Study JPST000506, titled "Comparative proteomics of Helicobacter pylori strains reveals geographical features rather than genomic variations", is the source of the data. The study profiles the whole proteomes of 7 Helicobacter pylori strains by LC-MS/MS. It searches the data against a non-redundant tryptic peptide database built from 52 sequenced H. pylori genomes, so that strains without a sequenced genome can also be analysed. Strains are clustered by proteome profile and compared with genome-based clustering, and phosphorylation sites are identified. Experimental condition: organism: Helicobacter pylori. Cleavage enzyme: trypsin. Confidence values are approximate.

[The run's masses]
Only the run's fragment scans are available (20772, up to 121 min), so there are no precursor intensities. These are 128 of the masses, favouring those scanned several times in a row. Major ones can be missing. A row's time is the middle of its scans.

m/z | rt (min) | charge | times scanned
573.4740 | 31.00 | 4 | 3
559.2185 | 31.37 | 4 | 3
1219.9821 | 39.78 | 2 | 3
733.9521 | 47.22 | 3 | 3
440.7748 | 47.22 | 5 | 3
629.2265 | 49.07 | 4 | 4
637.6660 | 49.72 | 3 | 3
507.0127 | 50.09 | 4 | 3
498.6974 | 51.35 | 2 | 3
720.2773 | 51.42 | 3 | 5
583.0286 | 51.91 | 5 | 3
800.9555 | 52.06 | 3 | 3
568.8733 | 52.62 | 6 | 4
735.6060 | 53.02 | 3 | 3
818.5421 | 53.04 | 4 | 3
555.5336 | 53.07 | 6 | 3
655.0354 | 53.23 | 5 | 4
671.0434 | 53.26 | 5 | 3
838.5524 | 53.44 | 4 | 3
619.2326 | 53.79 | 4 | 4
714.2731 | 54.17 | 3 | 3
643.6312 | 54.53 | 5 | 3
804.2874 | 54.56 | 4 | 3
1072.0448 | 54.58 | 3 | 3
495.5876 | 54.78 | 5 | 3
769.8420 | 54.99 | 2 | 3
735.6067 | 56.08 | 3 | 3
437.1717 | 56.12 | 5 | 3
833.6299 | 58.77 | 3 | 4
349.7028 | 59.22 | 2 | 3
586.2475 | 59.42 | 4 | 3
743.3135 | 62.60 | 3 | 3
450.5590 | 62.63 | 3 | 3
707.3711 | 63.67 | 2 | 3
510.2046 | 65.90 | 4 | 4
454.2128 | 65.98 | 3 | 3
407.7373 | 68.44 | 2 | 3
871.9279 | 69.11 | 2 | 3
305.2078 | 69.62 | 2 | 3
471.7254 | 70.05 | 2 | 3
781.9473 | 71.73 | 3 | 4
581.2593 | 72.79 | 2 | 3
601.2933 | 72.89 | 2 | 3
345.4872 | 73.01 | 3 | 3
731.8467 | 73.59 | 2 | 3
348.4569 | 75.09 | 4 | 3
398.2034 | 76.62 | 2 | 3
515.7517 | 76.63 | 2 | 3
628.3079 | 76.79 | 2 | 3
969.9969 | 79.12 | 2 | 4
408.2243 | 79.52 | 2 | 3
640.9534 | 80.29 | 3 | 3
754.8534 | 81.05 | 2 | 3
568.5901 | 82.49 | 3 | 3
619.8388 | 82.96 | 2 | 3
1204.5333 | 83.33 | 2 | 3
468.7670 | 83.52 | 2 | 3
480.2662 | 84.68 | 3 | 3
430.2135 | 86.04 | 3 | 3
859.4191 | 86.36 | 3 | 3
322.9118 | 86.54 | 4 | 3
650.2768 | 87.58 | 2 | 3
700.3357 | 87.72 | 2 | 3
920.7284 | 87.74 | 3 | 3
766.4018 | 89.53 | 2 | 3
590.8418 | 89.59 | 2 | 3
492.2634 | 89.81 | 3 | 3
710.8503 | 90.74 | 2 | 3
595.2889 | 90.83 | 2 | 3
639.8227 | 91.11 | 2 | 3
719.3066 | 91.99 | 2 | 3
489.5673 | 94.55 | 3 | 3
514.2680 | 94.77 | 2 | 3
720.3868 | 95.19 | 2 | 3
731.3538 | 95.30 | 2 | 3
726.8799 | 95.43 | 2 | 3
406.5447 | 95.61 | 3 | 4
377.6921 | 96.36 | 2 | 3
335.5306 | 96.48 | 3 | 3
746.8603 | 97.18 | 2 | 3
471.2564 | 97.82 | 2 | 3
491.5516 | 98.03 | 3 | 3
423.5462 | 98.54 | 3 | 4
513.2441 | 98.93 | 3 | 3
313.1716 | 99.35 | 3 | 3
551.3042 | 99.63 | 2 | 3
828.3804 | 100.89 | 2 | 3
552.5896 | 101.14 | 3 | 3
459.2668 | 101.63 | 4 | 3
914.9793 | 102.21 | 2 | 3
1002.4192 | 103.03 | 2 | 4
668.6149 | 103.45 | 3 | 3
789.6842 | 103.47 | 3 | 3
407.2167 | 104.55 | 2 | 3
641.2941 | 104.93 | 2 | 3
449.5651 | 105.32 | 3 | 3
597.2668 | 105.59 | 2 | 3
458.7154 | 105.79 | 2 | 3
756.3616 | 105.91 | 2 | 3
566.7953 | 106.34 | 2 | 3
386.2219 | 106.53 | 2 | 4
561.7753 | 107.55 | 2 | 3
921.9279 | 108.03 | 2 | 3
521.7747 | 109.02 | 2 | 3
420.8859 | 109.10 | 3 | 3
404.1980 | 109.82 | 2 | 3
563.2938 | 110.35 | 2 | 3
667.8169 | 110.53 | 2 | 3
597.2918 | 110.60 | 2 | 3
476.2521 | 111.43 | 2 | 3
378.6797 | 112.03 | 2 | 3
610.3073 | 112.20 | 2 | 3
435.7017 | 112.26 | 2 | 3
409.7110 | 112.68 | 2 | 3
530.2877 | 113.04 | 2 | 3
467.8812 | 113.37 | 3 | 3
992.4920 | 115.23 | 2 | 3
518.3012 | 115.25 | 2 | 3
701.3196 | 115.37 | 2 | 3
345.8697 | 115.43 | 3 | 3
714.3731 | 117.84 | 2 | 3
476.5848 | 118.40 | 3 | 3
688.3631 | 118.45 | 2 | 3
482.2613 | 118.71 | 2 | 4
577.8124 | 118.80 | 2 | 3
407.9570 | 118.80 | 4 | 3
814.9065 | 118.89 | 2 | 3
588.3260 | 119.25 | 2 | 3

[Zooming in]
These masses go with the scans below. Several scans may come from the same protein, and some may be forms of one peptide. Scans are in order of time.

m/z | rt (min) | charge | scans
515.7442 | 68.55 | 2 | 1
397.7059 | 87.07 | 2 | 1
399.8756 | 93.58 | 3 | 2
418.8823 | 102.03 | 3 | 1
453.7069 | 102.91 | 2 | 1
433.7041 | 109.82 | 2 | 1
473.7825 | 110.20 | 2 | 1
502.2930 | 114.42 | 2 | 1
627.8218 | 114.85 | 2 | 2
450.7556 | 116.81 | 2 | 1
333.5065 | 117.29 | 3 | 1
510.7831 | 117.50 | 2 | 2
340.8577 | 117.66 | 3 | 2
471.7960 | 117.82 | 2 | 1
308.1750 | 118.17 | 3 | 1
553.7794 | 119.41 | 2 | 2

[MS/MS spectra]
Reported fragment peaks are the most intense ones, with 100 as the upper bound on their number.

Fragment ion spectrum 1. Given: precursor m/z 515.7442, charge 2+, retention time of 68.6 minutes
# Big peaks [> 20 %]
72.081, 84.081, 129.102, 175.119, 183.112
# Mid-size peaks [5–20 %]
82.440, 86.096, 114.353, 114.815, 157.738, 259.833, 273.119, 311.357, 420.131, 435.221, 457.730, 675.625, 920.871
Suggested sequence: not identified

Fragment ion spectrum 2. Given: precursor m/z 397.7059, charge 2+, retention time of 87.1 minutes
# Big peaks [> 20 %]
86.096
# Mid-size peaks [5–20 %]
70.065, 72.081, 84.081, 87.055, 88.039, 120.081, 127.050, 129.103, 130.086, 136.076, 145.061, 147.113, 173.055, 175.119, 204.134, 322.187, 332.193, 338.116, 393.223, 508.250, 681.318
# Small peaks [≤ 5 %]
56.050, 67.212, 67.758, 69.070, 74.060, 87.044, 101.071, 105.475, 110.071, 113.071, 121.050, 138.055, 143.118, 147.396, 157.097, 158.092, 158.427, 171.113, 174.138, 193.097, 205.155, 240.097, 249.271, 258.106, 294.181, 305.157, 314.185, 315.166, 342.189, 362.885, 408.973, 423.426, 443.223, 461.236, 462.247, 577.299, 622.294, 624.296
Suggested sequence: IGYEQGK [confident]
Interpreted peaks:
mz,ion
147.11,y1
204.13,y2
332.19,y3
461.24,y4
624.30,y5
681.32,y6
171.11,b2
129.10,y1-H2O
130.09,y1-NH3
315.17,y3-NH3
443.22,y4-H2O
143.12,a2
240.10,internal EQ-H2O
258.11,internal EQ
84.08,imm. K-NH3
86.10,imm. L/I
101.07,imm. Q
136.08,imm. Y

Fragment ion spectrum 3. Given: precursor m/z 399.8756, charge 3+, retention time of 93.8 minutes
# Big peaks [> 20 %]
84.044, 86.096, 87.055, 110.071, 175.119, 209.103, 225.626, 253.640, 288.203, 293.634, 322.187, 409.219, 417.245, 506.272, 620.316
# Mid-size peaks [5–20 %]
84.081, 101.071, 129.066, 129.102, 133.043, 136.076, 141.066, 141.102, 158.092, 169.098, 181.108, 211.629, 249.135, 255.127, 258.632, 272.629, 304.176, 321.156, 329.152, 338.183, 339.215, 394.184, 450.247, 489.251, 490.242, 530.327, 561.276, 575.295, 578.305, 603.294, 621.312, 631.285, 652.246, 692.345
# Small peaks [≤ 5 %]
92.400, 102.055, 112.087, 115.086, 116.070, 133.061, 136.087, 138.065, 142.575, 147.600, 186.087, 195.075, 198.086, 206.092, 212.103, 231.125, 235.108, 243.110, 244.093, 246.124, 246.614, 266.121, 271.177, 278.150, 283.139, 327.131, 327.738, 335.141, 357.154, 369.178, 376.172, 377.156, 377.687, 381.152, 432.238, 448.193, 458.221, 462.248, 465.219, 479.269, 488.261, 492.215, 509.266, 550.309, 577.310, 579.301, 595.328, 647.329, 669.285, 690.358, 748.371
Suggested sequence: HAIQGANPAYR [confident]
Interpreted peaks:
mz,ion
175.12,y1
338.18,y2
409.22,y3
506.27,y4
253.64,y4^2
620.32,y5
748.37,y7
209.10,b2
322.19,b3
450.25,b4
225.63,b4^2
578.31,b6
692.35,b7
158.09,y1-NH3
321.16,y2-NH3
488.26,y4-H2O
603.29,y5-NH3
304.18,b3-H2O
432.24,b4-H2O
489.25,b5-H2O
490.24,b5-NH3
561.28,b6-NH3
181.11,a2
550.31,a6
129.07,internal GA
141.10,internal PA-CO
169.10,internal PA
186.09,internal QG
212.10,internal NP
235.11,internal AY
243.11,internal GAN
283.14,internal ANP
84.04,imm. Q-NH3
86.10,imm. L/I
87.06,imm. N
101.07,imm. Q
110.07,imm. H
112.09,imm. R-NH3
136.08,imm. Y

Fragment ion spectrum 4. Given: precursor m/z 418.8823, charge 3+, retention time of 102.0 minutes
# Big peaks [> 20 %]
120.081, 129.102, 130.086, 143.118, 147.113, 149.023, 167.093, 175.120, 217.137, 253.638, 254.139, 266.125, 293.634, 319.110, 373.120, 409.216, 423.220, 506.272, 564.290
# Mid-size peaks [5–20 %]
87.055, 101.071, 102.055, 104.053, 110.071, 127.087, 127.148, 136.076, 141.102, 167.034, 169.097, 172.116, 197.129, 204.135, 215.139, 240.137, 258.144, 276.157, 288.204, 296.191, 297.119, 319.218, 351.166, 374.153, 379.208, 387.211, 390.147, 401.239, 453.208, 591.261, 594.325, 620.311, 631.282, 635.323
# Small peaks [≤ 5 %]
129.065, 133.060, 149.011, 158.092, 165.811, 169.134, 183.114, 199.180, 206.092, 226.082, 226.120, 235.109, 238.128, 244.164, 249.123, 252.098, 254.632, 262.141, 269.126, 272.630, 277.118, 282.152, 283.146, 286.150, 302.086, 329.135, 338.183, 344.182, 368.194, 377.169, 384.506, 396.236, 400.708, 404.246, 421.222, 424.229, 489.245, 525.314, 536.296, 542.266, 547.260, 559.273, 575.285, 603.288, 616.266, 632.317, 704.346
Suggested sequence: (+57.02)-HAIQGANPAYR [possible]; alternatively H(+57.02)AIQGANPAYR [unlikely]
Interpreted peaks for the first candidate:
mz,ion
175.12,y1
338.18,y2
409.22,y3
506.27,y4
253.64,y4^2
620.31,y5
266.13,b2
379.21,b3
254.14,b4^2
564.29,b5
635.32,b6
158.09,y1-NH3
489.25,y4-NH3
603.29,y5-NH3
547.26,b5-NH3
167.09,a1
238.13,a2
536.30,a5
87.06,imm. N
101.07,imm. Q
110.07,imm. H
136.08,imm. Y

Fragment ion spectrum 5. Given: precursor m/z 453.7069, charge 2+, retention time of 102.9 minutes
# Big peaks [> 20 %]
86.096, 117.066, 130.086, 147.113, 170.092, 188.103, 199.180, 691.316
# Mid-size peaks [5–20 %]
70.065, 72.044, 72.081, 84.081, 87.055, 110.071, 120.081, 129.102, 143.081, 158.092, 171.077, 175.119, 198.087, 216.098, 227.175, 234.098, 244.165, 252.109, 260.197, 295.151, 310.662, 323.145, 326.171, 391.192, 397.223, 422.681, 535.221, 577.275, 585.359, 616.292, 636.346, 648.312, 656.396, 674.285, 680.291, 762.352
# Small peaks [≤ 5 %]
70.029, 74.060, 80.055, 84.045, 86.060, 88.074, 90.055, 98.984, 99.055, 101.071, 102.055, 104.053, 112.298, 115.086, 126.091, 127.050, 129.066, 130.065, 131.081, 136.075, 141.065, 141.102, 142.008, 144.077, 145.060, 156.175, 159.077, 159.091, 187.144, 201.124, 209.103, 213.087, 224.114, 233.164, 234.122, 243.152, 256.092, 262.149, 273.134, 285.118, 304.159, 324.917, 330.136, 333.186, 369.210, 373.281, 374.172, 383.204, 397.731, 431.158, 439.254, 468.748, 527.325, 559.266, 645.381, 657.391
Suggested sequence: (+57.02)-SANWSER [probable]
Interpreted peaks:
mz,ion
175.12,y1
304.16,y2
391.19,y3
577.28,y4
691.32,y5
762.35,y6
145.06,b1
216.10,b2
330.14,b3
158.09,y1-NH3
374.17,y3-NH3
559.27,y4-H2O
674.29,y5-NH3
198.09,b2-H2O
117.07,a1
188.10,a2
84.05,imm. E-H2O
87.06,imm. N
102.06,imm. E
159.09,imm. W

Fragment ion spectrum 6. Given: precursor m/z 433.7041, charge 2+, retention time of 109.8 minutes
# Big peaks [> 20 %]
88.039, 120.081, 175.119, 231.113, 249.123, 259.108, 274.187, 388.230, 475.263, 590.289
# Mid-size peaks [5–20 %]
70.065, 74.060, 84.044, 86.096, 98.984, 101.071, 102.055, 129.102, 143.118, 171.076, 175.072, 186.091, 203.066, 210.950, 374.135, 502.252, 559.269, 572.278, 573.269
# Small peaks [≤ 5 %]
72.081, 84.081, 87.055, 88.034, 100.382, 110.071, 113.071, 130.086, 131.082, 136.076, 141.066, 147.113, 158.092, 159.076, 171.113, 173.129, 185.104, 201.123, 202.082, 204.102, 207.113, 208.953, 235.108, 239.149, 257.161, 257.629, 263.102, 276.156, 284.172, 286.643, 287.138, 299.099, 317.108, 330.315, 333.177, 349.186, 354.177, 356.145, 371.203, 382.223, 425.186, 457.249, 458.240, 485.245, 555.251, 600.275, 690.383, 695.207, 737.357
Suggested sequence: EFDSNVR [confident]
Interpreted peaks:
mz,ion
175.12,y1
274.19,y2
388.23,y3
475.26,y4
590.29,y5
737.36,y6
158.09,y1-NH3
257.16,y2-NH3
371.20,y3-NH3
457.25,y4-H2O
458.24,y4-NH3
572.28,y5-H2O
286.64,y5-H2O^2
287.14,y5-NH3^2
259.11,b2-H2O
374.14,b3-H2O
102.06,a1
249.12,a2
425.19,parent-NH3^2
175.07,internal DS-CO
202.08,internal SN
203.07,internal DS
235.11,internal FD-CO
263.10,internal FD
299.10,internal DSN-H2O
317.11,internal DSN
72.08,imm. V
84.04,imm. E-H2O
87.06,imm. N
88.04,imm. D
120.08,imm. F

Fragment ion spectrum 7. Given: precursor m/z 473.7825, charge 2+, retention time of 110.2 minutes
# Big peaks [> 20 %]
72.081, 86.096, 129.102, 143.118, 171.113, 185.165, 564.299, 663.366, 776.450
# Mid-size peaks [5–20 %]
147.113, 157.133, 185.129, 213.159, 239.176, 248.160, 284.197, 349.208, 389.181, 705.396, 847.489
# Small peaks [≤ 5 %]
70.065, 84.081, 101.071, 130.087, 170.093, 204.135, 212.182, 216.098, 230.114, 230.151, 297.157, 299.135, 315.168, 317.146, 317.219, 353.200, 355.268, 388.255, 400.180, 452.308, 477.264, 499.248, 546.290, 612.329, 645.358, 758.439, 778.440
Suggested sequence: VALVSQTTK [confident]
Interpreted peaks:
mz,ion
147.11,y1
248.16,y2
349.21,y3
477.26,y4
564.30,y5
663.37,y6
776.45,y7
847.49,y8
171.11,b2
284.20,b3
129.10,y1-H2O
130.09,y1-NH3
230.15,y2-H2O
546.29,y5-H2O
645.36,y6-H2O
758.44,y7-H2O
143.12,a2
157.13,internal AL-CO
185.13,internal AL
185.17,internal LV-CO
213.16,internal LV
216.10,internal SQ
230.11,internal QT
297.16,internal VSQ-H2O
299.14,internal SQT-H2O
315.17,internal VSQ
317.15,internal SQT
72.08,imm. V
84.08,imm. K-NH3
86.10,imm. L/I
101.07,imm. Q

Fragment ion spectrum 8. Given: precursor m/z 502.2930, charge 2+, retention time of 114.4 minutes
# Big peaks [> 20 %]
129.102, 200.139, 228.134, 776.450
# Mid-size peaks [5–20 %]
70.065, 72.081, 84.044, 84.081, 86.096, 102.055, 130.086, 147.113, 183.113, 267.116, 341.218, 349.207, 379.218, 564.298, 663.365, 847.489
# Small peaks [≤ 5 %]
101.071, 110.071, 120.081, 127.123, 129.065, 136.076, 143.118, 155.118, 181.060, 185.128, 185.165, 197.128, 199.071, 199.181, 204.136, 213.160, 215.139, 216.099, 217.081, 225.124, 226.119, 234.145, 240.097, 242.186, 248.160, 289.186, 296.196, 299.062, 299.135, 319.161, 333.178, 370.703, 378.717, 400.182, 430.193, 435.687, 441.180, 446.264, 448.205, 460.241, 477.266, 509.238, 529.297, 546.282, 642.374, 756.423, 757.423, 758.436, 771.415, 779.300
Relative to scan 7, this peptide measures about 57.02 Da heavier. Recurring here: scan 7's y1, y2, y3, y4, y5, y6, y7 and y8. Moved by the same mass: that scan's b2 to 228.13, b3 to 341.22.
Suggested sequence: (+57.02)-VALVSQTTK [probable]
Interpreted peaks:
mz,ion
147.11,y1
248.16,y2
349.21,y3
477.27,y4
564.30,y5
663.37,y6
776.45,y7
847.49,y8
228.13,b2
341.22,b3
756.42,b7
130.09,y1-NH3
460.24,y4-NH3
546.28,y5-H2O
758.44,y7-H2O
129.10,a1
200.14,a2
185.13,internal AL
185.17,internal LV-CO
213.16,internal LV
216.10,internal SQ
72.08,imm. V
84.04,imm. Q-NH3
84.08,imm. K-NH3
86.10,imm. L/I
101.07,imm. Q

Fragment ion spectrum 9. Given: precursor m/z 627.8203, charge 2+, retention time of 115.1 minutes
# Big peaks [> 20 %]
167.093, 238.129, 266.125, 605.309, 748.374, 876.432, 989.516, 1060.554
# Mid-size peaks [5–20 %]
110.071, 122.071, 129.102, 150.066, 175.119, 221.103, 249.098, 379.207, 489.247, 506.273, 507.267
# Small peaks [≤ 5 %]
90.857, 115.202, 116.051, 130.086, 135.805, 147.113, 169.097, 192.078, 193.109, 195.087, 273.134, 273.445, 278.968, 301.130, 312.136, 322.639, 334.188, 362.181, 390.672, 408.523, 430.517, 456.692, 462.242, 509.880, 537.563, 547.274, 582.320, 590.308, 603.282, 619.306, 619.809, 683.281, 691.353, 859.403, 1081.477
Relative to scan 3, the neutral mass is about 57.02 Da heavier. Shared peaks include scan 3's y1, y4 and y7. Moved by the same mass: scan 3's b2 to 266.13, b3 to 379.21, b4 to 507.27.
Suggested sequence: H(+57.02)AIQGANPAYR [possible]; alternatively (+57.02)-HAIQGANPAYR [unlikely]
Interpreted peaks for the first candidate:
mz,ion
175.12,y1
506.27,y4
691.35,y6
748.37,y7
876.43,y8
989.52,y9
1060.55,y10
266.13,b2
379.21,b3
507.27,b4
859.40,y8-NH3
167.09,a1
238.13,a2
619.31,parent-NH3^2
169.10,internal PA
110.07,imm. H
619.81,parent-NH3^2+i

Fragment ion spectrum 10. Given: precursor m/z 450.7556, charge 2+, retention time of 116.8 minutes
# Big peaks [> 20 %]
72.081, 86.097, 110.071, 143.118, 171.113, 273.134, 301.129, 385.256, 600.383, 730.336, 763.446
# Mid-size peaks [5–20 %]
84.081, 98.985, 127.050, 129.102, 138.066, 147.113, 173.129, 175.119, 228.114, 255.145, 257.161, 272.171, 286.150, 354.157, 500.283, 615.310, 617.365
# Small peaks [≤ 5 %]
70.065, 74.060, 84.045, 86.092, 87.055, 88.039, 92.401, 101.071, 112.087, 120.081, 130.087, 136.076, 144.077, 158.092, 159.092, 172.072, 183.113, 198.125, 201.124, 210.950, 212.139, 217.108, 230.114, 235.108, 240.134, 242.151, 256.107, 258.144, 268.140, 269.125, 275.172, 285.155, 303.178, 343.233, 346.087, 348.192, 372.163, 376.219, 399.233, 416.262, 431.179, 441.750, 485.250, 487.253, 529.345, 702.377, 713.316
Suggested sequence: HYAIIQR [confident]
Interpreted peaks:
mz,ion
175.12,y1
303.18,y2
416.26,y3
529.35,y4
600.38,y5
763.45,y6
301.13,b2
372.16,b3
485.25,b4
158.09,y1-NH3
286.15,y2-NH3
399.23,y3-NH3
354.16,b3-H2O
273.13,a2
441.75,parent-H2O^2
235.11,internal YA
242.15,internal IQ
348.19,internal YAI
84.05,imm. Q-NH3
86.10,imm. L/I
101.07,imm. Q
110.07,imm. H
112.09,imm. R-NH3
136.08,imm. Y

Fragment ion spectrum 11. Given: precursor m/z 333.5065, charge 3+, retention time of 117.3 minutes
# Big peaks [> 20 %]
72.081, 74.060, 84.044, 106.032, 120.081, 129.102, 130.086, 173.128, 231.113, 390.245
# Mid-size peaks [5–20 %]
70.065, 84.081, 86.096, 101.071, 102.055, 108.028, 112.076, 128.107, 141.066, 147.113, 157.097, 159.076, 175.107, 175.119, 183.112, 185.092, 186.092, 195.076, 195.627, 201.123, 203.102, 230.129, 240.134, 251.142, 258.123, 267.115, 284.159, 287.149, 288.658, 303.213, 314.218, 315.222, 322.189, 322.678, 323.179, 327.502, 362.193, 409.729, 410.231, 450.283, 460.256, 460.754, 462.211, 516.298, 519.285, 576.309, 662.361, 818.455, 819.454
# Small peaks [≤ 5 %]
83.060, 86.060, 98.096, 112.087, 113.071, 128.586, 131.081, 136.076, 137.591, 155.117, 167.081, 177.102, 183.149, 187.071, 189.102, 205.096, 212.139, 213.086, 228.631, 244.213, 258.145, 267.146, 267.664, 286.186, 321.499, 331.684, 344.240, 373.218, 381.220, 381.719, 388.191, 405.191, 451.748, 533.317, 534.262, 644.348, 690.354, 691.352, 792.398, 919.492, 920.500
Suggested sequence: QFFGESKR [confident]
Interpreted peaks:
mz,ion
175.12,y1
303.21,y2
390.25,y3
195.63,y3^2
519.29,y4
576.31,y5
288.66,y5^2
362.19,y6^2
286.19,y2-NH3
373.22,y3-NH3
251.14,y4-H2O^2
258.12,b2-H2O
405.19,b3-H2O
462.21,b4-H2O
101.07,a1
327.50,parent-H2O^3
84.04,imm. E-H2O
84.08,imm. K-NH3
102.06,imm. E
112.09,imm. R-NH3
120.08,imm. F

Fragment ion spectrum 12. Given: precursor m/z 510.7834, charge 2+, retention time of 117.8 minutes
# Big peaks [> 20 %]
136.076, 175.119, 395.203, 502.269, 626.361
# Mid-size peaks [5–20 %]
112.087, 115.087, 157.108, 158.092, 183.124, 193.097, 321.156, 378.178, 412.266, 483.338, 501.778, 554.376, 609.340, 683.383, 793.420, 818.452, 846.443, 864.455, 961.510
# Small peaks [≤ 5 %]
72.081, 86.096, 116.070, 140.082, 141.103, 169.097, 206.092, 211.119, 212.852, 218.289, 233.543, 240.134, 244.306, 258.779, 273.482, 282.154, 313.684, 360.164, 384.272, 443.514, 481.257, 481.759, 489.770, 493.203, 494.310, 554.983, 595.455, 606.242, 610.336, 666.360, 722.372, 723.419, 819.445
Suggested sequence: RAAIVDGYR [confident]
Interpreted peaks:
mz,ion
175.12,y1
395.20,y3
793.42,y7
864.46,y8
412.27,b4
626.36,b6
313.68,b6^2
683.38,b7
846.44,b8
157.11,y1-H2O
158.09,y1-NH3
321.16,y2-NH3
378.18,y3-NH3
493.20,y4-NH3
211.12,b2-NH3
282.15,b3-NH3
494.31,b5-NH3
609.34,b6-NH3
666.36,b7-NH3
384.27,a4
818.45,a8
501.78,parent-H2O^2
502.27,parent-NH3^2
72.08,imm. V
86.10,imm. L/I
112.09,imm. R-NH3
136.08,imm. Y

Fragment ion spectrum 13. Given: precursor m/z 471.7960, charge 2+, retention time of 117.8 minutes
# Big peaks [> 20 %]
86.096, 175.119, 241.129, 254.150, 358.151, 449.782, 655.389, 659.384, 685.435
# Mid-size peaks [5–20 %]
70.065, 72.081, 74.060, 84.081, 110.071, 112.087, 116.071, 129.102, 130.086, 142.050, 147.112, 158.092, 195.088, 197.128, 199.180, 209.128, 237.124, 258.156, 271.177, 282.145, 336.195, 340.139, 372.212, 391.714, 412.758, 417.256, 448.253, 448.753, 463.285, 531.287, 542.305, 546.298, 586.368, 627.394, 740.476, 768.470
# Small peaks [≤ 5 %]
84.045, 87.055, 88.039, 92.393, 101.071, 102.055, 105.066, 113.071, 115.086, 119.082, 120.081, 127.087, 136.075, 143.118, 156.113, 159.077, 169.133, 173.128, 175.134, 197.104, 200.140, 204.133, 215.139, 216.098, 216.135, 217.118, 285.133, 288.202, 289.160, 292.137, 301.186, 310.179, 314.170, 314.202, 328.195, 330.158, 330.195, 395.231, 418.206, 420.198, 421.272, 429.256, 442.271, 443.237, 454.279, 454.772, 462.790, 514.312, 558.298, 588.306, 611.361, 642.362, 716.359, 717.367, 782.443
Suggested sequence: TRVNALIR [confident]
Interpreted peaks:
mz,ion
175.12,y1
288.20,y2
586.37,y5
685.44,y6
421.27,y7^2
258.16,b2
542.31,b5
655.39,b6
328.20,b6^2
768.47,b7
158.09,y1-NH3
271.18,y2-NH3
412.76,y7-NH3^2
241.13,b2-NH3
74.06,a1
514.31,a5
627.39,a6
740.48,a7
462.79,parent-H2O^2
463.29,parent-NH3^2
72.08,imm. V
86.10,imm. L/I
87.06,imm. N
112.09,imm. R-NH3

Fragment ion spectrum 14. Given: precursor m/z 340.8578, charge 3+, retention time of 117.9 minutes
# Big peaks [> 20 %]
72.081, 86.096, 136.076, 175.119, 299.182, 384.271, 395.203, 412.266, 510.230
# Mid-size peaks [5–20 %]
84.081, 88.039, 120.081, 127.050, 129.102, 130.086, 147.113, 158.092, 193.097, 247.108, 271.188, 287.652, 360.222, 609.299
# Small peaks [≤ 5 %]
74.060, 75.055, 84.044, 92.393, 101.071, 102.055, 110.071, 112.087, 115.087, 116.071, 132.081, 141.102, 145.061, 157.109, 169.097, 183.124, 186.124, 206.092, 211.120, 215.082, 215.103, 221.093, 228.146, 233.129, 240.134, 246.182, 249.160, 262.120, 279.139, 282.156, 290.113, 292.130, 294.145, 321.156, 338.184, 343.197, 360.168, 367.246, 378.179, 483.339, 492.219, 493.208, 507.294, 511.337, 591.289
Same neutral mass as scan 12, at another charge and at about the same time. The peaks in common include that scan's b4, y1 and y3.
Suggested sequence: RAAIVDGYR [confident]
Interpreted peaks:
mz,ion
175.12,y1
338.18,y2
395.20,y3
510.23,y4
609.30,y5
228.15,b2
299.18,b3
412.27,b4
511.34,b5
157.11,y1-H2O
158.09,y1-NH3
321.16,y2-NH3
378.18,y3-NH3
492.22,y4-H2O
493.21,y4-NH3
247.11,y4-NH3^2
591.29,y5-H2O
211.12,b2-NH3
282.16,b3-NH3
271.19,a3
384.27,a4
483.34,a5
193.10,internal GY-CO
215.10,internal VD
221.09,internal GY
72.08,imm. V
86.10,imm. L/I
88.04,imm. D
112.09,imm. R-NH3
136.08,imm. Y

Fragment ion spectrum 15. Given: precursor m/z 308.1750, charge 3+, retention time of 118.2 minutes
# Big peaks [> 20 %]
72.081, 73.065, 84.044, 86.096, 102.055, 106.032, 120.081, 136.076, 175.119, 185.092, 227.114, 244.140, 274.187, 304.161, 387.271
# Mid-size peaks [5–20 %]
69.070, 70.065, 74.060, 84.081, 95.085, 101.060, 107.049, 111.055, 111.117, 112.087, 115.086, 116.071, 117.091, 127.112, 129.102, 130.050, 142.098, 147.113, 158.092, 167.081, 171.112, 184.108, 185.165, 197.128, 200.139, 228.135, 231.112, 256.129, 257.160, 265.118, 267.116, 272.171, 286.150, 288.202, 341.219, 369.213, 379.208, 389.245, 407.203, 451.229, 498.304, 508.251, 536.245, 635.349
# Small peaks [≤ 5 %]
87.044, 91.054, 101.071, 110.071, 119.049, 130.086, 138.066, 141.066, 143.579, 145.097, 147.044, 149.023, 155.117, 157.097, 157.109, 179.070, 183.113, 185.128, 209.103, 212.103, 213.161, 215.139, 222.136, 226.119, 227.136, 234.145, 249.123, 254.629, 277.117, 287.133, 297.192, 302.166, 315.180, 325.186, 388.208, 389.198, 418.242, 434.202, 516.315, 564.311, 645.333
Suggested sequence: SRYELVR [confident]
Interpreted peaks:
mz,ion
175.12,y1
274.19,y2
387.27,y3
516.32,y4
418.24,y6^2
244.14,b2
407.20,b3
536.25,b4
157.11,y1-H2O
158.09,y1-NH3
257.16,y2-NH3
498.30,y4-H2O
227.11,b2-NH3
379.21,a3
508.25,a4
185.17,internal LV-CO
213.16,internal LV
72.08,imm. V
84.04,imm. E-H2O
86.10,imm. L/I
102.06,imm. E
112.09,imm. R-NH3
136.08,imm. Y

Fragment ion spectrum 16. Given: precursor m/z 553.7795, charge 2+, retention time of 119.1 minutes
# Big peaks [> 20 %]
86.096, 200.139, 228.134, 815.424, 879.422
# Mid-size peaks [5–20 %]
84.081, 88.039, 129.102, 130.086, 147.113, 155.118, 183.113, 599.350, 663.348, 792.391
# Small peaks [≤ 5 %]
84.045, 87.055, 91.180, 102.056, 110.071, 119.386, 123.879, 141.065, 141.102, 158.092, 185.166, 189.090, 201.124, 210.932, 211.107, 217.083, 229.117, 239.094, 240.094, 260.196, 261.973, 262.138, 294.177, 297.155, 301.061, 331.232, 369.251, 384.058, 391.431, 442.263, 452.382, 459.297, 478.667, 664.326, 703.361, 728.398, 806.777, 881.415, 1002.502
Suggested sequence: NLSEGM(+15.99)QALK [confident]
Interpreted peaks:
mz,ion
147.11,y1
260.20,y2
331.23,y3
663.35,y6
792.39,y7
879.42,y8
228.13,b2
129.10,y1-H2O
130.09,y1-NH3
442.26,y4-NH3
599.35,y6-CH4SO
815.42,y8-CH4SO
211.11,b2-NH3
297.16,b3-H2O
87.06,a1
200.14,a2
183.11,internal LS-H2O
201.12,internal LS
217.08,internal SE
84.05,imm. E-H2O
84.08,imm. K-NH3
86.10,imm. L/I
102.06,imm. E

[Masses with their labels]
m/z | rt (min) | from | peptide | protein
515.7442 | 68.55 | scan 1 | unlabelled | -
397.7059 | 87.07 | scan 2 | IGYEQGK | NADH-quinone oxidoreductase (A0A7G1HP99)
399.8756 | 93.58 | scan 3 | HAIQGANPAYR | Putative L-lactate dehydrogenase subunit YkgG (A0A238GTJ9)
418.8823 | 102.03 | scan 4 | (+57.02)-HAIQGANPAYR (only a guess) | Putative L-lactate dehydrogenase subunit YkgG (A0A238GTJ9), if the peptide is right
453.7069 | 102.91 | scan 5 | (+57.02)-SANWSER | NADH-quinone oxidoreductase (A0A7G1HP99)
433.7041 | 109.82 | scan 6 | EFDSNVR | murC
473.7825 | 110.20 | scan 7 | VALVSQTTK | ispH
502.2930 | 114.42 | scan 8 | (+57.02)-VALVSQTTK | ispH
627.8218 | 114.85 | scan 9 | H(+57.02)AIQGANPAYR (site uncertain) | Putative L-lactate dehydrogenase subunit YkgG (A0A238GTJ9)
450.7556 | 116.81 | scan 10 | HYAIIQR | VirB8 family protein (A0A2A6UH95)
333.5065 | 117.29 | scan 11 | QFFGESKR | SabA N-terminal extracellular adhesion domain-containing protein (A0A496JCS2)
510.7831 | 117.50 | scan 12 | RAAIVDGYR | Lipoprotein (A0A2A6Z654)
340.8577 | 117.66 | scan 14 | RAAIVDGYR | Lipoprotein (A0A2A6Z654)
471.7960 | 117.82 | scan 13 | TRVNALIR | Lipoprotein (A0A2A6Z654)
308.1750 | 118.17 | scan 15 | SRYELVR | VirB8 family protein (A0A2A6UH95)
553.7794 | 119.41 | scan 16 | NLSEGM(+15.99)QALK | Putative L-lactate dehydrogenase subunit YkgG (A0A238GTJ9)

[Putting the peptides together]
- Scans 2 and 5: 2 peptides of NADH-quinone oxidoreductase (HPKE_14230, A0A7G1HP99). These scans cover residues 139-145 and 225-231 of its 265 residues.
- Scans 3, 9 and 16: 2 peptides of Putative L-lactate dehydrogenase subunit YkgG (BCM300_00142, A0A238GTJ9). These scans cover residues 17-27 and 159-168 of its 211 residues. Scan 4 may belong here too.
- Scans 10 and 15: 2 peptides of VirB8 family protein (EGV97_00410, A0A2A6UH95). These scans cover residues 93-99 and 132-138 of its 247 residues.
- Scans 12, 13 and 14: 2 peptides of Lipoprotein (DD776_04525, A0A2A6Z654). These scans cover residues 121-129 and 158-165 of its 201 residues.